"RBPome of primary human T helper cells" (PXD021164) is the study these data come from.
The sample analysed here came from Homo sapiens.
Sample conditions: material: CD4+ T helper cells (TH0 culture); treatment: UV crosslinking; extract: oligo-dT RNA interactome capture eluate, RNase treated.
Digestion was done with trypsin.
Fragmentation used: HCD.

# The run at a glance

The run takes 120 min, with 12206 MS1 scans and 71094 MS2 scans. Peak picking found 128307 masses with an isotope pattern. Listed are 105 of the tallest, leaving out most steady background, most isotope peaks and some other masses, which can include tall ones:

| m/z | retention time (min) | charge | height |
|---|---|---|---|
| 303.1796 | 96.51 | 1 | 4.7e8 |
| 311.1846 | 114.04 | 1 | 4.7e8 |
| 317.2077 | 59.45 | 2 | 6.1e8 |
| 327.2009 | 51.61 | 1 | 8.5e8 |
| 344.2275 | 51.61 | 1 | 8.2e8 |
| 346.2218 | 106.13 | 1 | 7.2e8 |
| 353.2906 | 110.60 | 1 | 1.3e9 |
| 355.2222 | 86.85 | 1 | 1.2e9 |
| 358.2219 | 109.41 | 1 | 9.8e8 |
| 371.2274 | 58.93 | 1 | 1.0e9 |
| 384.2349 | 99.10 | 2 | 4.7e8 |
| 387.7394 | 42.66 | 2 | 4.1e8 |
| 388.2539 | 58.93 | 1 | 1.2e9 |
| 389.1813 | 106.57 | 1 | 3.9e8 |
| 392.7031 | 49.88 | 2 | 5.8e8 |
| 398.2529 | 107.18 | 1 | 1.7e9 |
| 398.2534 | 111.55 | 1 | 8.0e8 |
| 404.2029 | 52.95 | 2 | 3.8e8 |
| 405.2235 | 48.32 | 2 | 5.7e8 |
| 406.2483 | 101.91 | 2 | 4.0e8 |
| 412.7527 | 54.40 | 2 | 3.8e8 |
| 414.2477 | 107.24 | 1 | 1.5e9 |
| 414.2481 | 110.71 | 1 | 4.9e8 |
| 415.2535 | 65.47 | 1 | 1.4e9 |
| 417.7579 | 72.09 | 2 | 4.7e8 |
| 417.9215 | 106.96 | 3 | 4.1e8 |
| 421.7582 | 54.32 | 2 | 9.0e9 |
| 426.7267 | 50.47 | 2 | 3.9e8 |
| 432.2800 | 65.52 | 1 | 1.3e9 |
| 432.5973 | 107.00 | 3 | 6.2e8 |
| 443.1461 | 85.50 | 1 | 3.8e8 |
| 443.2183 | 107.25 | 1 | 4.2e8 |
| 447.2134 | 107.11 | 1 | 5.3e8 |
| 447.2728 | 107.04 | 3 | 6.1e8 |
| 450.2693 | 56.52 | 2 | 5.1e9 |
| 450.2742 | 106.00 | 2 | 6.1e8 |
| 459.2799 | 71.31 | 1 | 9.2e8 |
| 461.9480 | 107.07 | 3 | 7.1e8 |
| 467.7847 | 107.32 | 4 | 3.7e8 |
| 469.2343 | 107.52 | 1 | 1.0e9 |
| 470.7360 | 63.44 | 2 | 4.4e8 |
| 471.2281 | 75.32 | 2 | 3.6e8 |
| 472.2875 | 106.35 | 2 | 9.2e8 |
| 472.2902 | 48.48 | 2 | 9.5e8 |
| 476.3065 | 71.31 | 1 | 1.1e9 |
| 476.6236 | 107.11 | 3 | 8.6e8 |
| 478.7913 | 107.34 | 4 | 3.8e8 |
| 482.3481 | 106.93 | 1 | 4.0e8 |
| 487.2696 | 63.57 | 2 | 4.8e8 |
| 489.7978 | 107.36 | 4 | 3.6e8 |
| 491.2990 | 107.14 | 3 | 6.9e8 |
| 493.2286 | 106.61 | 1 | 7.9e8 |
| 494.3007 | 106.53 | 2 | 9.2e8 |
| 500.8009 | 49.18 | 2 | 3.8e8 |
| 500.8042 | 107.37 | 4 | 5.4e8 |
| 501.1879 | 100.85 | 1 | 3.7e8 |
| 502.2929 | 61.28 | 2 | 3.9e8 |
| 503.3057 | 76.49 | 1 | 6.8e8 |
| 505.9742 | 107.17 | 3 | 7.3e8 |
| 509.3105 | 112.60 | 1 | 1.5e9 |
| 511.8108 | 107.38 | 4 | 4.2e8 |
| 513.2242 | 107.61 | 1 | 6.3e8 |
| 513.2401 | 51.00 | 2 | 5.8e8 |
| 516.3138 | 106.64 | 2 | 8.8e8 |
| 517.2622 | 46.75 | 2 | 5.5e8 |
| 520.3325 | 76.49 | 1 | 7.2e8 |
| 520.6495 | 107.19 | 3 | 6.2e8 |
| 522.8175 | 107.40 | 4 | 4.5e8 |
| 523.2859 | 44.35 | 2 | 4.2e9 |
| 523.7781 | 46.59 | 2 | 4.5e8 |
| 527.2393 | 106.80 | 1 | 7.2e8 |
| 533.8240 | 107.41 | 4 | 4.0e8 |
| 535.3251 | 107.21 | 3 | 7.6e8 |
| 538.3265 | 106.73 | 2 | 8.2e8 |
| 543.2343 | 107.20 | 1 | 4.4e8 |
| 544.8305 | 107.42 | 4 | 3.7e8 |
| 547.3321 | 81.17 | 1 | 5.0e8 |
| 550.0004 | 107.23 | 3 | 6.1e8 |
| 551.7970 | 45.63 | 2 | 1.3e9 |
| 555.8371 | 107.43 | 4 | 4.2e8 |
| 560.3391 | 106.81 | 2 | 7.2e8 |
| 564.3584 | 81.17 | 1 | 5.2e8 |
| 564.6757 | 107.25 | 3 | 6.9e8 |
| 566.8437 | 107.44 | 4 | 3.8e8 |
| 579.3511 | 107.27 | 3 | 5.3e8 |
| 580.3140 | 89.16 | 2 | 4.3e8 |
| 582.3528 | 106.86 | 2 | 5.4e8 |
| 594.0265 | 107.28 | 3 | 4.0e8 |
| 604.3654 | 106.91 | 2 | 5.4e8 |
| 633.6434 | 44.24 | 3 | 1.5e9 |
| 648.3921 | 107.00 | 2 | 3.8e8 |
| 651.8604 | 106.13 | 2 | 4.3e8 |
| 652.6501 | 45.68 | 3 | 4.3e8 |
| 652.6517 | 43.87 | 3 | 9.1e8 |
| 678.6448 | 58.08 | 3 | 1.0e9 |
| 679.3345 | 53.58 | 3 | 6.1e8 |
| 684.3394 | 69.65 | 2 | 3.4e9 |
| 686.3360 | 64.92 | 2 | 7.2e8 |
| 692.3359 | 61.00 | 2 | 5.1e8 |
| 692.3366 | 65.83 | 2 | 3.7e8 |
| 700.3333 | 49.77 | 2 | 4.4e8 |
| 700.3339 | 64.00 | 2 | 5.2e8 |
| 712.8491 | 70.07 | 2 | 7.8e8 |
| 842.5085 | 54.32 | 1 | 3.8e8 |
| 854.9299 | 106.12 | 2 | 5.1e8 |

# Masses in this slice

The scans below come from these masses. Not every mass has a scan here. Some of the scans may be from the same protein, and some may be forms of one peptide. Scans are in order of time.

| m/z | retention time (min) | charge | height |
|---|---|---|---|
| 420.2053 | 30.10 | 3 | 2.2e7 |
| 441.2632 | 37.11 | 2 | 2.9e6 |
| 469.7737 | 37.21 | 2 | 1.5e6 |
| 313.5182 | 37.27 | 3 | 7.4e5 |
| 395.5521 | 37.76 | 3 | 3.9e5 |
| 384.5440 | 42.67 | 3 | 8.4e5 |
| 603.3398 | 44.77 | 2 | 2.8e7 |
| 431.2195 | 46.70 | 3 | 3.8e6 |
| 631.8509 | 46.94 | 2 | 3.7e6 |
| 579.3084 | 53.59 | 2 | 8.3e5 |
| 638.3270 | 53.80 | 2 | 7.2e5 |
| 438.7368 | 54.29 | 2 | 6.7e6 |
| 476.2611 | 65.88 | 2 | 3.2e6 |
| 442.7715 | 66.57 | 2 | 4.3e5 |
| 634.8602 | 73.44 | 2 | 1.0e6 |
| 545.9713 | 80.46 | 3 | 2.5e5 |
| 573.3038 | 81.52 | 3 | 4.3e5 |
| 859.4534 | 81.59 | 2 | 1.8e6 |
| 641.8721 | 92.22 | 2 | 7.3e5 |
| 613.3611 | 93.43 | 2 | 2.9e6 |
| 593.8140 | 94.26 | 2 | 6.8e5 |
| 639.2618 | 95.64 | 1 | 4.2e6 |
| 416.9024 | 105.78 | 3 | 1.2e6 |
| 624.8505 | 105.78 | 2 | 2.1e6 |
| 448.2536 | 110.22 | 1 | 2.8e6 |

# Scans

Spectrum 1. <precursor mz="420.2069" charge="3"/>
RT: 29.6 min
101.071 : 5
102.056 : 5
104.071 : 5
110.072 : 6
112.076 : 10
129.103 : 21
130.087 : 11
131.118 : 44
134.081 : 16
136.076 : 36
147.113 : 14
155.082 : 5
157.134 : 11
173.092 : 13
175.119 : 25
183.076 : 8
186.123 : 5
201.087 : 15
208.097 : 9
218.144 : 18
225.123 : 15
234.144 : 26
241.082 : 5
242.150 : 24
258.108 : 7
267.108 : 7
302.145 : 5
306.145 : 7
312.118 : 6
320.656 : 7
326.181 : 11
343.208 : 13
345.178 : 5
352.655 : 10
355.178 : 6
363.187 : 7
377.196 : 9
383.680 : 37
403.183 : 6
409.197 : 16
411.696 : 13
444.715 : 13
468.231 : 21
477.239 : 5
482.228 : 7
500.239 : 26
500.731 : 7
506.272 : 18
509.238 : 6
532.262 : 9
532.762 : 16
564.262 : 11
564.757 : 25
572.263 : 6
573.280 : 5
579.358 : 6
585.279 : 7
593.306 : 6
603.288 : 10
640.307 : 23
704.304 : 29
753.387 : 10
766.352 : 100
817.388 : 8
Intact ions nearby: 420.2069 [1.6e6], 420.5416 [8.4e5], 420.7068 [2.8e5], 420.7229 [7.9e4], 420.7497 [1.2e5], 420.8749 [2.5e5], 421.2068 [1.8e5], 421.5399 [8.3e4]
Hits:
- LQEALGM[Oxidation]HESK: 0.99
Matched peaks:
- immonium Q, 101.071
- immonium E, 102.056
- immonium H, 110.072
- y1-H2O+, 129.103
- y1-NH3+, 130.087
- y1+, 147.113
- y3-H2O++, 173.092
- b2-NH3+, 225.123
- y2+, 234.144
- b2+, 242.150
- y6-CH4SO++, 320.656
- y3-H2O+, 345.178
- y6++, 352.655
- y3+, 363.187
- y7-CH4SO++, 377.196
- y7++, 409.197
- y8++, 444.715
- y9-CH4SO++, 477.239
- y9++, 509.238
- y10-H2O++, 564.262
- y10-NH3++, 564.757
- y6-CH4SO+, 640.307
- y6+, 704.304
- y7-CH4SO+, 753.387
- y7+, 817.388

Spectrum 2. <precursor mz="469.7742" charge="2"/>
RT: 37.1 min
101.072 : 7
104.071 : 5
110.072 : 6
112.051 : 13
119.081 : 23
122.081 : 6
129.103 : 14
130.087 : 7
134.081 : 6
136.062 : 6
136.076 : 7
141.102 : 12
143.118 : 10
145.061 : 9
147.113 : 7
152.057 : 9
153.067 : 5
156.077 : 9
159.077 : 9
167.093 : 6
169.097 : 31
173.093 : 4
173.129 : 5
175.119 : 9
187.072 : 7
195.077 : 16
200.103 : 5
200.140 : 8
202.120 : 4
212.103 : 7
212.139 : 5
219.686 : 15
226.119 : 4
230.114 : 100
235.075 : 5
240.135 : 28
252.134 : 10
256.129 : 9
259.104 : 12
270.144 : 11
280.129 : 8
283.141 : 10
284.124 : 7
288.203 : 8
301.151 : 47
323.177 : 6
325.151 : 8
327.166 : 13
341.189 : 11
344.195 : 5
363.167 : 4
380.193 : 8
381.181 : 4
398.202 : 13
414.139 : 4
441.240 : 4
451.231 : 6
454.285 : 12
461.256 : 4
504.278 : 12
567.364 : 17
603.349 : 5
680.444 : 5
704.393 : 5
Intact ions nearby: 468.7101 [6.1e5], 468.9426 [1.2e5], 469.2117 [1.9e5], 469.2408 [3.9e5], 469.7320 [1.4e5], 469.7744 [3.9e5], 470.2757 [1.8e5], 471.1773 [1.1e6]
Hits:
- SGNILLH[Carbamidomethyl]K: 0.40
Matched peaks:
- immonium H, 110.072
- y1-H2O+, 129.103
- y1-NH3+, 130.087
- b2+, 145.061
- y1+, 147.113
- b3+, 259.104
- y2+, 341.189
- y3+, 454.285
- parent-NH3++, 461.256
- y4+, 567.364
- y5+, 680.444

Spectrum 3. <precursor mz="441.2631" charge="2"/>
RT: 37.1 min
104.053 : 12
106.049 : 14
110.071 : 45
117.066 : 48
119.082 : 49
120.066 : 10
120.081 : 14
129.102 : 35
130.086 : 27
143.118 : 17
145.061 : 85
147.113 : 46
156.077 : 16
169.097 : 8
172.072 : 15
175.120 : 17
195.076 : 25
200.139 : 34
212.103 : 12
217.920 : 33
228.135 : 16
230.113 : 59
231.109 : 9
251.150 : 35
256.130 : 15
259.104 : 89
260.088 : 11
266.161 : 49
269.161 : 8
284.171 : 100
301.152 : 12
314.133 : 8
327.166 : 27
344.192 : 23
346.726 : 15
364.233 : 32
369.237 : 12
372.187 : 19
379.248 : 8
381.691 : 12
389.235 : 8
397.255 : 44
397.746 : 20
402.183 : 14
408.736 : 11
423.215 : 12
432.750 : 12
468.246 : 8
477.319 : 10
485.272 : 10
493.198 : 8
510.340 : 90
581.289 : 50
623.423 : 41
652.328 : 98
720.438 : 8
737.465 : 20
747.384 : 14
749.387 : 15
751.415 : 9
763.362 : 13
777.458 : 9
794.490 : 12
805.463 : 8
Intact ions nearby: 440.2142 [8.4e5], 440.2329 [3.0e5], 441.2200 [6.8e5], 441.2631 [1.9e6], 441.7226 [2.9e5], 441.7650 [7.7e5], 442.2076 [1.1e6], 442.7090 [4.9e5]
Hits:
- SGNILLHK: 0.99
Matched peaks:
- immonium H, 110.071
- a2+, 117.066
- y1-H2O+, 129.102
- y1-NH3+, 130.086
- b2+, 145.061
- y1+, 147.113
- GN internal, 172.072
- NI-CO internal, 200.139
- NI internal, 228.135
- a3+, 231.109
- LH internal, 251.150
- b3+, 259.104
- y2-H2O+, 266.161
- y2+, 284.171
- a4+, 344.192
- LLH internal, 364.233
- y6++, 369.237
- b4+, 372.187
- y3-H2O+, 379.248
- y7-NH3++, 389.235
- y3+, 397.255
- y7++, 397.746
- parent-NH3++, 432.750
- b5-NH3+, 468.246
- ILLH internal, 477.319
- b5+, 485.272
- y4+, 510.340
- y5+, 623.423
- y6-NH3+, 720.438
- y6+, 737.465
- y7-NH3+, 777.458
- y7+, 794.490

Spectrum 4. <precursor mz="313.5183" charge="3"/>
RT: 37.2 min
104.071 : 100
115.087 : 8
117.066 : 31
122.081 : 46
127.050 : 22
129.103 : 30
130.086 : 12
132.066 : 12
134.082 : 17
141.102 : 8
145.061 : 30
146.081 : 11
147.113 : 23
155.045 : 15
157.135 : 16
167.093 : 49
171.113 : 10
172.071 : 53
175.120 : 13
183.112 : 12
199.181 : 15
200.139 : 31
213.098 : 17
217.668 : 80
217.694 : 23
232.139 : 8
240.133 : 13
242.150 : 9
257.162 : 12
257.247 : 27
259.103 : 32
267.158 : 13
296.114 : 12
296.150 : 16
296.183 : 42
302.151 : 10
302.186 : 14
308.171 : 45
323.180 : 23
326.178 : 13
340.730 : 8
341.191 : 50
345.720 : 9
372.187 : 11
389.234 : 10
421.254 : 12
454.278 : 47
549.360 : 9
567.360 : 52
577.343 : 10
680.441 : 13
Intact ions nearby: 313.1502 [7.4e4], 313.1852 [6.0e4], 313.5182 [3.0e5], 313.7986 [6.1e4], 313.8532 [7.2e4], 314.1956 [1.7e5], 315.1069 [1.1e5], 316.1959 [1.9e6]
Against scan 3, this peptide measures about 57.02 Da heavier. Shared peaks include that scan's b2+, b3+, b4+ and y1+. Moved by the same mass: that scan's y2+ to 341.191, y3+ to 454.278, y4+ to 567.360, y5+ to 680.441.
Hits:
- SGNILLH[Carbamidomethyl]K: 0.90
Matched peaks:
- a2+, 117.066
- b2-H2O+, 127.050
- y1-H2O+, 129.103
- y1-NH3+, 130.086
- b2+, 145.061
- y1+, 147.113
- b3+, 259.103
- y2-H2O+, 323.180
- y5++, 340.730
- y2+, 341.191
- b4+, 372.187
- y6-NH3++, 389.234
- LLH[Carbamidomethyl] internal, 421.254
- y3+, 454.278
- y4+, 567.360
- y5+, 680.441

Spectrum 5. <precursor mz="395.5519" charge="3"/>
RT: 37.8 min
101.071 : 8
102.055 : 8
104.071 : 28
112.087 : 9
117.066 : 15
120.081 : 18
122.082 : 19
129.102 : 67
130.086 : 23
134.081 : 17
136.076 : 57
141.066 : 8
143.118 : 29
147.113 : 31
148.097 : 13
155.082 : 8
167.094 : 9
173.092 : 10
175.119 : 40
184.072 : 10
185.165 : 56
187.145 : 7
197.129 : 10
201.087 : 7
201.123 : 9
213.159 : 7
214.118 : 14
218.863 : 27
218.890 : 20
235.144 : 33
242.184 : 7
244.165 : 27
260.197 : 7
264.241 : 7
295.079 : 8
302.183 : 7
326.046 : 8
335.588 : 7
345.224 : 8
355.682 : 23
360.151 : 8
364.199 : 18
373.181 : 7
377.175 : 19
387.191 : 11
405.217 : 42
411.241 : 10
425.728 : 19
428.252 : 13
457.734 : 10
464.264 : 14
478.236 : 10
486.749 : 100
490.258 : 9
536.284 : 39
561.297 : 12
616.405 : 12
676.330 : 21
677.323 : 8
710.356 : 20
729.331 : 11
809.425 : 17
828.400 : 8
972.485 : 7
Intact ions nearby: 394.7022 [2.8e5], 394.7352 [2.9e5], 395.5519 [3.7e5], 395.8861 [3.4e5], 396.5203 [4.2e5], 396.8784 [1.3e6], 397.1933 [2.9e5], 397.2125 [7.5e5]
Hits:
- LVYVH[Carbamidomethyl]TNGPK: 0.70
Matched peaks:
- y1-H2O+, 129.102
- y1-NH3+, 130.086
- immonium Y, 136.076
- y1+, 147.113
- a2+, 185.165
- b2+, 213.159
- y2+, 244.165
- y6++, 355.682
- y7++, 405.217
- y8-NH3++, 478.236
- y8++, 486.749
- y9++, 536.284
- y6+, 710.356
- y7+, 809.425
- y8+, 972.485

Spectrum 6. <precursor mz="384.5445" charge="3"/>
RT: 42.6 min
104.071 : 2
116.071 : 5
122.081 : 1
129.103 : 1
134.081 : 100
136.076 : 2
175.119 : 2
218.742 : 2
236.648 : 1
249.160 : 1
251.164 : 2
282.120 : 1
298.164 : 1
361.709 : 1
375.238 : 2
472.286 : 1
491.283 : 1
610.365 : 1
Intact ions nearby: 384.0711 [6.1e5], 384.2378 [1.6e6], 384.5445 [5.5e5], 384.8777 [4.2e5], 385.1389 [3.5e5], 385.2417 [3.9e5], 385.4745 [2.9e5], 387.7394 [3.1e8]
Hits:
- VSH[Carbamidomethyl]ELGPSLR: 0.20
- [Carbamidomethyl]-VSHELGPSLR: 0.15
- VSHE[Carbamidomethyl]LGPSLR: 0.05
The doubt is over which residue is modified.
Matched peaks under the best match:
- y1+, 175.119
- y4++, 236.648
- y3+, 375.238
- y4+, 472.286

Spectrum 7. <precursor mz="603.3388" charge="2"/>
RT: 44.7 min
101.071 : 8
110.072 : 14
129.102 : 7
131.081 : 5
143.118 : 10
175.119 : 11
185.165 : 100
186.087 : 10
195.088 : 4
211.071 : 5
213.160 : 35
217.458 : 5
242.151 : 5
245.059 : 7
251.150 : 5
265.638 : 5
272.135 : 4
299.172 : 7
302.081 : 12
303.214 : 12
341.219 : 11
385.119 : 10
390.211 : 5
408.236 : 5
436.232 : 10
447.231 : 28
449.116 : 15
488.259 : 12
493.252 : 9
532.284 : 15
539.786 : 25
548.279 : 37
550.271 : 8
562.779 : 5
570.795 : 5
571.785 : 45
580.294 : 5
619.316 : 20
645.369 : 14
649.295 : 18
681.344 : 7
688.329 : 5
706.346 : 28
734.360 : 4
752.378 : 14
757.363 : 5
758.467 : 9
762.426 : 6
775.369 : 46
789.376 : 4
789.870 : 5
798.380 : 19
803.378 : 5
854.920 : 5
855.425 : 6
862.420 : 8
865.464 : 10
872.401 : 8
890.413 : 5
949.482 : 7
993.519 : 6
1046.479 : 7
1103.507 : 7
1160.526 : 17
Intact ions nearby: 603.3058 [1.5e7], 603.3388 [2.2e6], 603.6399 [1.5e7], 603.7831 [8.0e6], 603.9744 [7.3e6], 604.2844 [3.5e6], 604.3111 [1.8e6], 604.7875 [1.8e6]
Hits:
- VIQIATSSSTAK: 0.99
Matched peaks:
- immonium Q, 101.071
- y1-H2O+, 129.102
- a2+, 185.165
- b2+, 213.160
- b3+, 341.219
- y10-H2O++, 488.259
- y6+, 580.294
- y7+, 681.344
- y8+, 752.378
- y9+, 865.464
- y10+, 993.519

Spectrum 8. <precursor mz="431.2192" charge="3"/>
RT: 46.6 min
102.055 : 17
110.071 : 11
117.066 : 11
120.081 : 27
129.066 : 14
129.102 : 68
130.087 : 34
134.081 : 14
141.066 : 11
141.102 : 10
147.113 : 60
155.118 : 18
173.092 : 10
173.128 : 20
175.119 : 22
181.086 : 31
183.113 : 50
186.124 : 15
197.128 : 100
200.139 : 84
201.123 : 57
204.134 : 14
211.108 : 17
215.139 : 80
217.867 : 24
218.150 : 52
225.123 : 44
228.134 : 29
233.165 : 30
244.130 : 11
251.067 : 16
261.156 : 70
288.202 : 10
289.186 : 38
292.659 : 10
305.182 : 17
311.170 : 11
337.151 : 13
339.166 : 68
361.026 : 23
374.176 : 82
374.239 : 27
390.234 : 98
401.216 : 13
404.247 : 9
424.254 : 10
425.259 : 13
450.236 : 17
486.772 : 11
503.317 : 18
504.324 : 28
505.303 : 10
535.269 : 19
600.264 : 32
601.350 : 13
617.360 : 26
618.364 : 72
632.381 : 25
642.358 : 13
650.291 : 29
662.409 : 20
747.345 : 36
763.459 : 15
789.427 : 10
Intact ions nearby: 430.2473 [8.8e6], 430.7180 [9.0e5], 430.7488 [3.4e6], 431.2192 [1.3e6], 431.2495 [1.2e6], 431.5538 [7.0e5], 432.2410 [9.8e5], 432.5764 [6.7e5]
Hits:
- NLM[Oxidation]QFHTVGTK: 0.98
Matched peaks:
- immonium H, 110.071
- immonium F, 120.081
- y1-H2O+, 129.102
- y1-NH3+, 130.087
- y1+, 147.113
- a2+, 200.139
- b2-NH3+, 211.108
- b2+, 228.134
- y3+, 305.182
- b3-CH4SO+, 311.170
- y4+, 404.247
- y8-H2O++, 450.236
- y5+, 505.303
- y6+, 642.358
- b5+, 650.291
- y7+, 789.427

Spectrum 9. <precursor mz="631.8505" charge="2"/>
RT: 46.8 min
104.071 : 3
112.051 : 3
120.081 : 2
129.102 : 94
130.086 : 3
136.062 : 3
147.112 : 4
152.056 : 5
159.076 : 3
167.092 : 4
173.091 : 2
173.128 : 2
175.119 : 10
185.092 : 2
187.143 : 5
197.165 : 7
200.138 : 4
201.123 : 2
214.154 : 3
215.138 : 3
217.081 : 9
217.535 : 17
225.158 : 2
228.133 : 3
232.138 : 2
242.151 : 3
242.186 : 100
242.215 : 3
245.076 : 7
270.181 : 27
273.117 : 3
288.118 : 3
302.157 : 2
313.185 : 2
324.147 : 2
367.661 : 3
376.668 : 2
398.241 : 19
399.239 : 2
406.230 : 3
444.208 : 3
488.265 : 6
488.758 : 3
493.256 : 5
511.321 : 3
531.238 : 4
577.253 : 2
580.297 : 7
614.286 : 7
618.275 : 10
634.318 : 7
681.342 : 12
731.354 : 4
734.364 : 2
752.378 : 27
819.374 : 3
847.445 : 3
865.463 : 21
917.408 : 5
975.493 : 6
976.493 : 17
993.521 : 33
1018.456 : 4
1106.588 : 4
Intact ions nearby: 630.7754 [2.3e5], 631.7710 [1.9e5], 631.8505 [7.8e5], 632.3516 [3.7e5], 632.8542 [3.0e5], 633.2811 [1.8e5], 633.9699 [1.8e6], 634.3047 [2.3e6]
Relative to scan 7, this peptide measures about 57.02 Da heavier. Shared peaks include scan 7's y6+, y7+, y8+, y9+ and y10+. Shifted by that mass: that scan's b2+ to 270.181, b3+ to 398.241.
Hits:
- [Carbamidomethyl]-VIQIATSSSTAK: 0.65
Matched peaks:
- a1+, 129.102
- y1-NH3+, 130.086
- y1+, 147.112
- AT internal, 173.091
- y2-H2O+, 200.138
- y2-NH3+, 201.123
- IQ-CO internal, 214.154
- IQ internal, 242.151
- a2+, 242.186
- b2+, 270.181
- QIA internal, 313.185
- b3+, 398.241
- y4+, 406.230
- y10-H2O++, 488.265
- y5+, 493.256
- b4+, 511.321
- y6+, 580.297
- y7+, 681.342
- y8-H2O+, 734.364
- y8+, 752.378
- y9-H2O+, 847.445
- y9+, 865.463
- y10-NH3+, 976.493
- y10+, 993.521

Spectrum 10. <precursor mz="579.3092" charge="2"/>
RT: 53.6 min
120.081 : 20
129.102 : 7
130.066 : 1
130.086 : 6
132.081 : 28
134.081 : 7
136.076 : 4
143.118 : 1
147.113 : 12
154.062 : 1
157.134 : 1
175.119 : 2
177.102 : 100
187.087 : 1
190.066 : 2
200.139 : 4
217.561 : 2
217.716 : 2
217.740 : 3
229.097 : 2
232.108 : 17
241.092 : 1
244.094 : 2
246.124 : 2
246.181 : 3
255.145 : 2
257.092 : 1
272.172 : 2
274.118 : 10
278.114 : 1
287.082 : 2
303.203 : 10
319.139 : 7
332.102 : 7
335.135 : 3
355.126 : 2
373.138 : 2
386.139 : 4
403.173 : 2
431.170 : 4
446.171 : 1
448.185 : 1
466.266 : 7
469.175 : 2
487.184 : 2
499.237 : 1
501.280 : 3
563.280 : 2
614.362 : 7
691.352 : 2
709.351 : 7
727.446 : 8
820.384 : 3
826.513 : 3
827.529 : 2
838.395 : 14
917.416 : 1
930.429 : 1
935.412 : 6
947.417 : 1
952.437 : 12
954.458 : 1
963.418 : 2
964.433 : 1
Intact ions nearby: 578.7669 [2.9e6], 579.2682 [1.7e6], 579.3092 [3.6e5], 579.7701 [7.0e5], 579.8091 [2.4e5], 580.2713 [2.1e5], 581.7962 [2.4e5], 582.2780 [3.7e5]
Hits:
- [Carbamidomethyl]-C[Carbamidomethyl]NVIITQPR: 0.40
Matched peaks:
- y1+, 175.119
- a1+, 190.066
- y2-NH3+, 255.145
- y2+, 272.172
- b2+, 332.102
- a3+, 403.173
- b3+, 431.170
- y4+, 501.280
- y5+, 614.362
- y6+, 727.446
- y7+, 826.513

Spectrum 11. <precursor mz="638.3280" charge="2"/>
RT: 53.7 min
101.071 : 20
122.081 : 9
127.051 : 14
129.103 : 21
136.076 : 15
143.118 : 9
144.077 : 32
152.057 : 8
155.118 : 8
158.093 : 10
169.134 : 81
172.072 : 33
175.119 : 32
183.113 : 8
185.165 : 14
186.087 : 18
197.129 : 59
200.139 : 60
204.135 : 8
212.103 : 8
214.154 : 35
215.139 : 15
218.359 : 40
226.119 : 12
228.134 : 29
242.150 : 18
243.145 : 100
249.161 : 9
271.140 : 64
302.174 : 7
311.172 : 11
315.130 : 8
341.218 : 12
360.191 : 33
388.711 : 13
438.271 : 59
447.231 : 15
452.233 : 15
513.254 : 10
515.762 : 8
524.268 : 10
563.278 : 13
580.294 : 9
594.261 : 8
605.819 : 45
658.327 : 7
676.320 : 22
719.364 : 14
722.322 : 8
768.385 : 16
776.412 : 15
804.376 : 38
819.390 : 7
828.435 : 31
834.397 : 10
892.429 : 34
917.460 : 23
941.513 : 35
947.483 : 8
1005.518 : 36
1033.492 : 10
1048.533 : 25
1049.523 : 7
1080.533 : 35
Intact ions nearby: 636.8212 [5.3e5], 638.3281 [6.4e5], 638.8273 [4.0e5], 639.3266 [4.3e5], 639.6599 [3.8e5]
Hits:
- [Carbamidomethyl]-NVIGLQM[Oxidation]GTNR: 0.85
Matched peaks:
- immonium Q, 101.071
- a1+, 144.077
- y1-NH3+, 158.093
- b1+, 172.072
- y1+, 175.119
- a2+, 243.145
- b2+, 271.140
- y4+, 447.231
- y5+, 594.261
- y6-CH4SO+, 658.327
- y6+, 722.322
- y8-CH4SO+, 828.435
- y8+, 892.429
- y9-CH4SO+, 941.513
- y9+, 1005.518

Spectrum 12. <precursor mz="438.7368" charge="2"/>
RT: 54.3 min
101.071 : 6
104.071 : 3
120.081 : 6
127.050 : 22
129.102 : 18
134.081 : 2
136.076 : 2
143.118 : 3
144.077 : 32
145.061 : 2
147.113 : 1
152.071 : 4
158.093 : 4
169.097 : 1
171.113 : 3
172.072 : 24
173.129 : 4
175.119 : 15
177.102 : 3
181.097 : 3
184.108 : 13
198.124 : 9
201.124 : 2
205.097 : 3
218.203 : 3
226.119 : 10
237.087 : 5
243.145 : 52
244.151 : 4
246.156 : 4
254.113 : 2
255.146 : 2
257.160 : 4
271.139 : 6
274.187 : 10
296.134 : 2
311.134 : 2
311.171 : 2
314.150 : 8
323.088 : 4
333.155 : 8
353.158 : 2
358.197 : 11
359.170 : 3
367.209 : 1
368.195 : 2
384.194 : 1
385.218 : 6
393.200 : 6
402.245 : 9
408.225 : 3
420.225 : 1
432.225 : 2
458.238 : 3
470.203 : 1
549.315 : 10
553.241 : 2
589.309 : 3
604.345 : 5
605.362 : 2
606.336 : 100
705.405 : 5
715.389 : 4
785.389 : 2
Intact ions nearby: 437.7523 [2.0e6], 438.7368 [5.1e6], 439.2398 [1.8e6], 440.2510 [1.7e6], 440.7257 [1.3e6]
Hits:
- [Carbamidomethyl]-NVGFQVR: 0.85
Matched peaks:
- immonium Q, 101.071
- immonium F, 120.081
- a1+, 144.077
- y1-NH3+, 158.093
- b1+, 172.072
- y1+, 175.119
- GF-CO internal, 177.102
- GF internal, 205.097
- a2+, 243.145
- a2+ isotope, 244.151
- b2-NH3+, 254.113
- y2-NH3+, 257.160
- b2+, 271.139
- y2+, 274.187
- b3-NH3+, 311.134
- GFQ internal, 333.155
- y3-NH3+, 385.218
- y3+, 402.245
- VGFQ internal, 432.225
- y4+, 549.315
- y5-NH3+, 589.309
- y5+, 606.336
- y6+, 705.405

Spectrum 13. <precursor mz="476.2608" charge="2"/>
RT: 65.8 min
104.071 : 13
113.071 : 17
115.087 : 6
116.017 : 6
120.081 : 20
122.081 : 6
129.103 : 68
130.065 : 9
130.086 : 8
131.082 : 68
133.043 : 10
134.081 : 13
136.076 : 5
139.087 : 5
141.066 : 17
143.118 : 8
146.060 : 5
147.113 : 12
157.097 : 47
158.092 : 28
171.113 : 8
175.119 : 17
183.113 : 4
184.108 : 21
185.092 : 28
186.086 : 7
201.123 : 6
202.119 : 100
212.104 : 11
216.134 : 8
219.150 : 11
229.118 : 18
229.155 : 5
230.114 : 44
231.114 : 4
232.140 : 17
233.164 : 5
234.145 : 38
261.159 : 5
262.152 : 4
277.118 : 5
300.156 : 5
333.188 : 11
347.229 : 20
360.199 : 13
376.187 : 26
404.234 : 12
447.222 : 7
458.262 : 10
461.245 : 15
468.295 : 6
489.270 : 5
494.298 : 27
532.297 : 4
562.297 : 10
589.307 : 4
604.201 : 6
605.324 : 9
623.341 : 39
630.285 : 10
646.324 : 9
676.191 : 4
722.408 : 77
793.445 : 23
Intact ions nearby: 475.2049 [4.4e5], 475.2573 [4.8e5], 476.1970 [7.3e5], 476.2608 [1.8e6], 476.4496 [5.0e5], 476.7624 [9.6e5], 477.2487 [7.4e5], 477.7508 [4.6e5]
Hits:
- [Carbamidomethyl]-TAVEFLSK: 0.85
Matched peaks:
- immonium F, 120.081
- y1-H2O+, 129.103
- y1-NH3+, 130.086
- a1+, 131.082
- AV-CO internal, 143.118
- y1+, 147.113
- AV internal, 171.113
- LS-H2O internal, 183.113
- LS internal, 201.123
- a2+, 202.119
- b2-H2O+, 212.104
- y2-H2O+, 216.134
- VE internal, 229.118
- b2+, 230.114
- FL-CO internal, 233.164
- y2+, 234.145
- FL internal, 261.159
- EF internal, 277.118
- AVE internal, 300.156
- y3+, 347.229
- VEF internal, 376.187
- AVEF internal, 447.222
- VEFL internal, 489.270
- y4+, 494.298
- y5-H2O+, 605.324
- y5+, 623.341
- y6+, 722.408
- y7+, 793.445

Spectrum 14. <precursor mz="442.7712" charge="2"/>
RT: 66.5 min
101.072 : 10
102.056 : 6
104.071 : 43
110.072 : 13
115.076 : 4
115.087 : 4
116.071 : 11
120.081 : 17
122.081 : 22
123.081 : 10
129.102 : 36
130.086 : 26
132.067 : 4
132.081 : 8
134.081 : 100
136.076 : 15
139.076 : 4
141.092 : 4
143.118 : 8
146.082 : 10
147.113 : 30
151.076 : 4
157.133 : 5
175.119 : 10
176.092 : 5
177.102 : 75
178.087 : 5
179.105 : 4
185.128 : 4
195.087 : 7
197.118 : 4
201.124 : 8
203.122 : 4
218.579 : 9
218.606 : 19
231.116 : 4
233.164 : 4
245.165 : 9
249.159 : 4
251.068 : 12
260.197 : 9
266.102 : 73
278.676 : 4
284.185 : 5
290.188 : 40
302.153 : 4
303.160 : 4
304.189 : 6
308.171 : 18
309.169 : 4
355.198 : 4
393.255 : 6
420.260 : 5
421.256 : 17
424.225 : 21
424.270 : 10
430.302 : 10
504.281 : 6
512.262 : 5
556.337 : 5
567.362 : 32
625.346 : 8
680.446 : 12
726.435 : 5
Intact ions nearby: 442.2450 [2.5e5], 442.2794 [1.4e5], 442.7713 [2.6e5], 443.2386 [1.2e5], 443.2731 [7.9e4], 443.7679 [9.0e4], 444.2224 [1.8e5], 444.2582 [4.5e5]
Hits:
- [Carbamidomethyl]-FIHGLIK: 0.85
Matched peaks:
- immonium H, 110.072
- immonium F, 120.081
- y1-H2O+, 129.102
- y1-NH3+, 130.086
- y1+, 147.113
- a1+, 177.102
- y2+, 260.197
- y5++, 284.185
- a2+, 290.188
- IHG internal, 308.171
- IHGL internal, 421.256
- y4+, 430.302
- b4+, 512.262
- y5+, 567.362
- b5+, 625.346
- y6+, 680.446

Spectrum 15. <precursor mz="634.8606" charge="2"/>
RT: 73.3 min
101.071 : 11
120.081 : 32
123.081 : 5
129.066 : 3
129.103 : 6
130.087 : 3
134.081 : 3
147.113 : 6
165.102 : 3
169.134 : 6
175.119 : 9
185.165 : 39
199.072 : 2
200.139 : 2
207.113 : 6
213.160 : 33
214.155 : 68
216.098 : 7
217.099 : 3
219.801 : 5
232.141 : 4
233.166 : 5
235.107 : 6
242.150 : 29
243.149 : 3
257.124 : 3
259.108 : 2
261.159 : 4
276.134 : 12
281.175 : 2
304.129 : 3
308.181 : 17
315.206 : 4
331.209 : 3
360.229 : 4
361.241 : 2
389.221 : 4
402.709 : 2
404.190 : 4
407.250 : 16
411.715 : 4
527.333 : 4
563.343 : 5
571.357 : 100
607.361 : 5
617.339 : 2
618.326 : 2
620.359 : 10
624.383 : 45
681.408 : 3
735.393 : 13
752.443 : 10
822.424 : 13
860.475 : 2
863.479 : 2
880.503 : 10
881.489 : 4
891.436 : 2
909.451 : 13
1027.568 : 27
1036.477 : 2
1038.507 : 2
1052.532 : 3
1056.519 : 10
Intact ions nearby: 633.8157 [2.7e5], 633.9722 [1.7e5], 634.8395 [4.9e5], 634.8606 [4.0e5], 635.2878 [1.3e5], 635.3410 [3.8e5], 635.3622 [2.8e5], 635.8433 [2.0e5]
Hits:
- [Carbamidomethyl]-AIFQQPPVGVR: 0.85
Matched peaks:
- a1+, 101.071
- immonium F, 120.081
- b1+, 129.066
- y1+, 175.119
- a2+, 214.155
- IF-CO internal, 233.166
- b2+, 242.150
- QQ internal, 257.124
- IF internal, 261.159
- FQ internal, 276.134
- y3+, 331.209
- b3+, 389.221
- FQQ internal, 404.190
- y5+, 527.333
- y6-NH3+, 607.361
- y6+, 624.383
- y7+, 752.443
- b7-NH3+, 822.424
- y8-NH3+, 863.479
- y8+, 880.503
- y9+, 1027.568

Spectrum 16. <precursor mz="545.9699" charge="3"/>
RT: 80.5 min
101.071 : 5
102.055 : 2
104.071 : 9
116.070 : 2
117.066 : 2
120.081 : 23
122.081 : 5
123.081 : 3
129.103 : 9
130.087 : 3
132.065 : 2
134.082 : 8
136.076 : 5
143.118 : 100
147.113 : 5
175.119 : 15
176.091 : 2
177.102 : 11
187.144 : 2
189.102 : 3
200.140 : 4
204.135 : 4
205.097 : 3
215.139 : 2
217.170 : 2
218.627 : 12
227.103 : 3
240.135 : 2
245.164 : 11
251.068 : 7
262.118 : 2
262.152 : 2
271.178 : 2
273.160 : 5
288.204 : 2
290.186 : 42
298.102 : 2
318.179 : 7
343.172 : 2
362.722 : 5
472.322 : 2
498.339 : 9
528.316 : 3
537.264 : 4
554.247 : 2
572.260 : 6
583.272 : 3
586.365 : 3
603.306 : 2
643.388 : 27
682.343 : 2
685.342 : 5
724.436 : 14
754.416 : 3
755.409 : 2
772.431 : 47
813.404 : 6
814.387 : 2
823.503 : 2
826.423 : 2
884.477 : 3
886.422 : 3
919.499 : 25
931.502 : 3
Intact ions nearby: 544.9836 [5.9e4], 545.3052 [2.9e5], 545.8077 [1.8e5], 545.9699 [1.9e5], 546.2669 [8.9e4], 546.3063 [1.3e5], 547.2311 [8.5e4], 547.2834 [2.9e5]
Hits:
- [Carbamidomethyl]-RPC[Carbamidomethyl]TIQVPEPILR: 0.35
Matched peaks:
- immonium Q, 101.071
- immonium E, 102.055
- y1+, 175.119
- b3-H2O++, 227.103
- y2-NH3+, 271.178
- y2+, 288.204
- b5++, 343.172
- y6++, 362.722
- y4+, 498.339
- b4-H2O+, 554.247
- b4+, 572.260
- b5+, 685.342
- y6+, 724.436
- b6+, 813.404
- y7+, 823.503

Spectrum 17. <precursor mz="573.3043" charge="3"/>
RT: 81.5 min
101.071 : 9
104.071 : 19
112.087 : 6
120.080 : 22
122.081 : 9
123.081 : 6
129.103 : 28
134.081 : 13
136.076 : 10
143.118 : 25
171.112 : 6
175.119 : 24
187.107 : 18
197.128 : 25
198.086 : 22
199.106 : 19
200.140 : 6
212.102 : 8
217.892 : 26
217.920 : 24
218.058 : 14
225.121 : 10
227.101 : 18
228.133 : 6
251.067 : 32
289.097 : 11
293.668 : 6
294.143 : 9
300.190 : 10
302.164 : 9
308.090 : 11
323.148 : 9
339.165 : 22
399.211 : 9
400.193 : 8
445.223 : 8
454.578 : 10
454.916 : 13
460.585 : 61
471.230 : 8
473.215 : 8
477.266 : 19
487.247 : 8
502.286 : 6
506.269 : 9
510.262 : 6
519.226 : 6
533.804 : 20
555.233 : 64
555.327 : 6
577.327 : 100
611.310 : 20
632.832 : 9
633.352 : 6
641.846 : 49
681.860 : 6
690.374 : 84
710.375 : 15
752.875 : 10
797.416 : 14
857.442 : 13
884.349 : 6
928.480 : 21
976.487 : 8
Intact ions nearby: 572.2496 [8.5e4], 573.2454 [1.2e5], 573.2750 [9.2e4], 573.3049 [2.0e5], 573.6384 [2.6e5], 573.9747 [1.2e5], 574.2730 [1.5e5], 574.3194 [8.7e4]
Hits:
- [Gln->pyro-Glu]-QLNPESIRPGGPGGLSR: 0.99
Matched peaks:
- immonium Q, 101.071
- immonium R-NH3, 112.087
- y1+, 175.119
- a2+, 197.128
- PGG internal, 212.102
- b2+, 225.121
- GGL internal, 228.133
- y6++, 293.668
- b3+, 339.165
- y9++, 399.211
- y14+++, 460.585
- y10++, 477.266
- y11++, 533.804
- y12++, 577.327
- y13-H2O++, 632.832
- y13++, 641.846
- y14-NH3++, 681.860
- y14++, 690.374
- y9+, 797.416

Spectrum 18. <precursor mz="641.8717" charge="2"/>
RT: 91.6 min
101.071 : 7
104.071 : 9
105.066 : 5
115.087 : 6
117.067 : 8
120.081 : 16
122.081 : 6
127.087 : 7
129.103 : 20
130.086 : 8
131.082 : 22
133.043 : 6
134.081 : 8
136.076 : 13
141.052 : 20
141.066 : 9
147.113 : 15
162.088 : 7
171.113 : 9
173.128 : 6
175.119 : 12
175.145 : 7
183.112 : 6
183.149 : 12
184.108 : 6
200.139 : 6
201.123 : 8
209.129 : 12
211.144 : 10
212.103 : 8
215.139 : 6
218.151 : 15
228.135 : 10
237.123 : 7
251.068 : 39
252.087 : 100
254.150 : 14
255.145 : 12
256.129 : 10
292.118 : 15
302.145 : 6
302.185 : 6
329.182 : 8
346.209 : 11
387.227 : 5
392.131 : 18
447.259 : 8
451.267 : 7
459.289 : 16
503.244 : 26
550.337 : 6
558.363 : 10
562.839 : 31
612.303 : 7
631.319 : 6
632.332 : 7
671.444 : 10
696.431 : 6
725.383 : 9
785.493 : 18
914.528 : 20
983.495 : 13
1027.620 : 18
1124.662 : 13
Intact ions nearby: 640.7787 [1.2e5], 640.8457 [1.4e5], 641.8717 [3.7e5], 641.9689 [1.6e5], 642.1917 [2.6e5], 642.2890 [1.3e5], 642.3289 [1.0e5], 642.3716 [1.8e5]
Hits:
- [Carbamidomethyl]-TPLENLVLQAK: 0.85
Matched peaks:
- immonium Q, 101.071
- y1-H2O+, 129.103
- y1-NH3+, 130.086
- a1+, 131.082
- y1+, 147.113
- y2-H2O+, 200.139
- y2-NH3+, 201.123
- y2+, 218.151
- a2+, 228.135
- b2+, 256.129
- y3-NH3+, 329.182
- y3+, 346.209
- y4+, 459.289
- y5+, 558.363
- y10++, 562.839
- b5+, 612.303
- y6+, 671.444
- b6+, 725.383
- y7+, 785.493
- y8+, 914.528
- y9+, 1027.620
- y10+, 1124.662

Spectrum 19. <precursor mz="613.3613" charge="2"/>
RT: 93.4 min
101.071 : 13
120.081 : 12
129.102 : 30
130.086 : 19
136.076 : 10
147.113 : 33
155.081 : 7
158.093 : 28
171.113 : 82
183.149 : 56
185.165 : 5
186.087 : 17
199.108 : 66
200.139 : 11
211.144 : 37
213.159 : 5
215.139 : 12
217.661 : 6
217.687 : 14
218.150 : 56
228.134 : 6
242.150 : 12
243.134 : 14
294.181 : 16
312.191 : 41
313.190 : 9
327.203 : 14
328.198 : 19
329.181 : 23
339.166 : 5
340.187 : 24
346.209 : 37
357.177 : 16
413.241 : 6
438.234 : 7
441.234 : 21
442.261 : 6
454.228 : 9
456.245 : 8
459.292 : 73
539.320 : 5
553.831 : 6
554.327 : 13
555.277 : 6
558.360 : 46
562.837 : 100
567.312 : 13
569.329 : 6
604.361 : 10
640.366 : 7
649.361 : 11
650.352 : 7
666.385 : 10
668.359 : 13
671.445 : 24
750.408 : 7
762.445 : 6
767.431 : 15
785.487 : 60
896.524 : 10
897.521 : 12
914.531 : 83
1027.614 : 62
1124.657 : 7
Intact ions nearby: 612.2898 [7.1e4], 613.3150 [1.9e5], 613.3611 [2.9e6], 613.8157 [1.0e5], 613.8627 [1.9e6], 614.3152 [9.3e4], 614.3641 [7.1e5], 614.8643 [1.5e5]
Relative to scan 18, this peptide measures about 57.02 Da lighter. Shared peaks include that scan's y4+, y5+, y6+, y7+, y8+, y9+, y10+ and y10++. Shifted by that mass: scan 18's b2+ to 199.108, b5+ to 555.277, b6+ to 668.359.
Hits:
- TPLENLVLQAK: 0.99
Matched peaks:
- immonium Q, 101.071
- y1-H2O+, 129.102
- y1-NH3+, 130.086
- y1+, 147.113
- a2+, 171.113
- PL-CO internal, 183.149
- LV-CO internal, 185.165
- b2+, 199.108
- y2-H2O+, 200.139
- PL internal, 211.144
- LV internal, 213.159
- LE-CO internal, 215.139
- y2+, 218.150
- NL internal, 228.134
- LQ internal, 242.150
- LE internal, 243.134
- b3-H2O+, 294.181
- b3+, 312.191
- LQA internal, 313.190
- NLV internal, 327.203
- y3-H2O+, 328.198
- y3-NH3+, 329.181
- LEN-H2O internal, 339.166
- PLE internal, 340.187
- y3+, 346.209
- LEN internal, 357.177
- a4+, 413.241
- b4+, 441.234
- y4-NH3+, 442.261
- PLEN internal, 454.228
- ENLV internal, 456.245
- y4+, 459.292
- y10-H2O++, 553.831
- y10-NH3++, 554.327
- b5+, 555.277
- y5+, 558.360
- y10++, 562.837
- PLENL internal, 567.312
- parent-H2O++, 604.361
- a6+, 640.366
- b6-H2O+, 650.352
- PLENLV internal, 666.385
- b6+, 668.359
- y6+, 671.445
- b7-NH3+, 750.408
- b7+, 767.431
- y7+, 785.487
- y8-H2O+, 896.524
- y8+, 914.531
- y9+, 1027.614
- y10+, 1124.657

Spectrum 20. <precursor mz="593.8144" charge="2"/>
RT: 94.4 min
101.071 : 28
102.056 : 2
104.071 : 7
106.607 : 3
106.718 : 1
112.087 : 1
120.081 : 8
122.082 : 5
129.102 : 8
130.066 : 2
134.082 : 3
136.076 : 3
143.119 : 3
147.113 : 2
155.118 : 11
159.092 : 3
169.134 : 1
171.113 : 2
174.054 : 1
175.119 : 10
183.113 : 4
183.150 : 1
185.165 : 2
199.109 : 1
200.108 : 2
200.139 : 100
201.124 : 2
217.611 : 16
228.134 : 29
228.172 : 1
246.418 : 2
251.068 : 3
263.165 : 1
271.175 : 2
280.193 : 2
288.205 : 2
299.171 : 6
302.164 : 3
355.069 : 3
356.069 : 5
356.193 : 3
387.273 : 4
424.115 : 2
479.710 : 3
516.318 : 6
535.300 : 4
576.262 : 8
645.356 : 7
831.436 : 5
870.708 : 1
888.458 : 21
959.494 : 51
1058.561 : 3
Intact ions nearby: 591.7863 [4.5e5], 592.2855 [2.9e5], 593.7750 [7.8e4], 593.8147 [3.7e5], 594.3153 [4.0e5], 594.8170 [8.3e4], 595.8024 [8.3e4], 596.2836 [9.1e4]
Hits:
- [Carbamidomethyl]-AVAGWEEVLR: 0.85
Matched peaks:
- a1+, 101.071
- immonium E, 102.056
- immonium R-NH3, 112.087
- VA-CO internal, 143.119
- immonium W, 159.092
- VA internal, 171.113
- y1+, 175.119
- a2+, 200.139
- b2+, 228.134
- a3+, 271.175
- y2+, 288.205
- b3+, 299.171
- b4+, 356.193
- y3+, 387.273
- y4+, 516.318
- y5+, 645.356
- y6+, 831.436
- y7+, 888.458
- y8+, 959.494
- y9+, 1058.561

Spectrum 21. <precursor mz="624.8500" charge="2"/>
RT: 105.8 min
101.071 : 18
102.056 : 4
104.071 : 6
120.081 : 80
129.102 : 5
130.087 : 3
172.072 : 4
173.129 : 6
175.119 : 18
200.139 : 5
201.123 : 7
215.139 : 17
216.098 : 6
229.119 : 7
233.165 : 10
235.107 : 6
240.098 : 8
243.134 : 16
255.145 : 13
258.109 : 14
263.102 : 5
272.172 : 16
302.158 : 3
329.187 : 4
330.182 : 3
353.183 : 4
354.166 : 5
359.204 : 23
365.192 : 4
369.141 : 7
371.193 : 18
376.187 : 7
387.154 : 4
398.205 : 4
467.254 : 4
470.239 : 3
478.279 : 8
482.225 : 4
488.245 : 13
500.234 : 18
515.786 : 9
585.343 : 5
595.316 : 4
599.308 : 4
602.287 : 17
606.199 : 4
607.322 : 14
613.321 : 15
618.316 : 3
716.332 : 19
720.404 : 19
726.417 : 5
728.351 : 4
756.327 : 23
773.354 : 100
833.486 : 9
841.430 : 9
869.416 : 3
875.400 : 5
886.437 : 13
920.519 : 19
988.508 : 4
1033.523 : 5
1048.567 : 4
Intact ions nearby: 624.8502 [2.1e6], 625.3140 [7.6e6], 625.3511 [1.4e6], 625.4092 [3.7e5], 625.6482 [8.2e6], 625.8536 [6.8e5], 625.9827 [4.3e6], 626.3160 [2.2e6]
Hits:
- LSQSLLELW[Trp->Kynurenin]R: 0.90
Matched peaks:
- immonium Q, 101.071
- immonium E, 102.056
- a2+, 173.129
- y1+, 175.119
- b2+, 201.123
- b3+, 329.187
- y2+, 365.192
- b4-H2O+, 398.205
- y3+, 478.279
- y8-H2O++, 515.786
- y4+, 607.322
- y5+, 720.404
- y6+, 833.486
- y7+, 920.519
- y8+, 1048.567

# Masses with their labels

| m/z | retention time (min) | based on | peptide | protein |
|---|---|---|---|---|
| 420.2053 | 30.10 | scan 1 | LQEALGM[Oxidation]HESK | DHX30 |
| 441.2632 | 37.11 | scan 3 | SGNILLHK | DHX30 |
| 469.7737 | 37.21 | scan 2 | SGNILLH[Carbamidomethyl]K (only a guess) | DHX30, if the peptide is right |
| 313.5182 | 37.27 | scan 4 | SGNILLH[Carbamidomethyl]K | DHX30 |
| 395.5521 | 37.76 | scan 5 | LVYVH[Carbamidomethyl]TNGPK (uncertain) | DHX30, if the peptide is right |
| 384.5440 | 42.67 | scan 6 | VSH[Carbamidomethyl]ELGPSLR (only a guess) | DHX30, if the peptide is right |
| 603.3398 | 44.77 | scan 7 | VIQIATSSSTAK | DHX30 |
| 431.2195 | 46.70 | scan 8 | NLM[Oxidation]QFHTVGTK | DHX30 |
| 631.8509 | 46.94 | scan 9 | [Carbamidomethyl]-VIQIATSSSTAK (uncertain) | DHX30, if the peptide is right |
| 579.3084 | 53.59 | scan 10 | [Carbamidomethyl]-C[Carbamidomethyl]NVIITQPR (only a guess) | DHX30, if the peptide is right |
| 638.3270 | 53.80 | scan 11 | [Carbamidomethyl]-NVIGLQM[Oxidation]GTNR | TAGLN2 |
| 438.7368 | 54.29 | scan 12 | [Carbamidomethyl]-NVGFQVR | DHX30 |
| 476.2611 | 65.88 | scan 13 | [Carbamidomethyl]-TAVEFLSK | DHX30 |
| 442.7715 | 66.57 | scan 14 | [Carbamidomethyl]-FIHGLIK | DHX30 |
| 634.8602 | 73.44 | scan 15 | [Carbamidomethyl]-AIFQQPPVGVR | DHX30 |
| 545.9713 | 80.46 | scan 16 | [Carbamidomethyl]-RPC[Carbamidomethyl]TIQVPEPILR (only a guess) | DHX30, if the peptide is right |
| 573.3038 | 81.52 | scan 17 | [Gln->pyro-Glu]-QLNPESIRPGGPGGLSR | DHX30 |
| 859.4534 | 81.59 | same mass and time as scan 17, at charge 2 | [Gln->pyro-Glu]-QLNPESIRPGGPGGLSR | DHX30 |
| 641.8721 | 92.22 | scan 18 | [Carbamidomethyl]-TPLENLVLQAK | DHX30 |
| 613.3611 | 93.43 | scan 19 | TPLENLVLQAK | DHX30 |
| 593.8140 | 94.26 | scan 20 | [Carbamidomethyl]-AVAGWEEVLR | DHX30 |
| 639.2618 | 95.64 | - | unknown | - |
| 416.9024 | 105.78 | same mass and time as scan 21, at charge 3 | LSQSLLELW[Trp->Kynurenin]R | DHX30 |
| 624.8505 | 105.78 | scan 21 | LSQSLLELW[Trp->Kynurenin]R | DHX30 |
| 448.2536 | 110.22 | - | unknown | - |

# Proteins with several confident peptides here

- Scans 1, 3, 4, 7, 8, 12, 13, 14, 15, 17, 18, 19, 20 and 21: 12 peptides of ATP-dependent RNA helicase DHX30 (DHX30, Q7L2E3). These scans cover residues 167-183, 252-274, 413-422, 514-520, 688-698, 715-725, 814-824, 831-838, 942-951, 974-980 and 1052-1059 of its 1194 residues. Scans 2, 5, 6, 9, 10 and 16 may belong here too.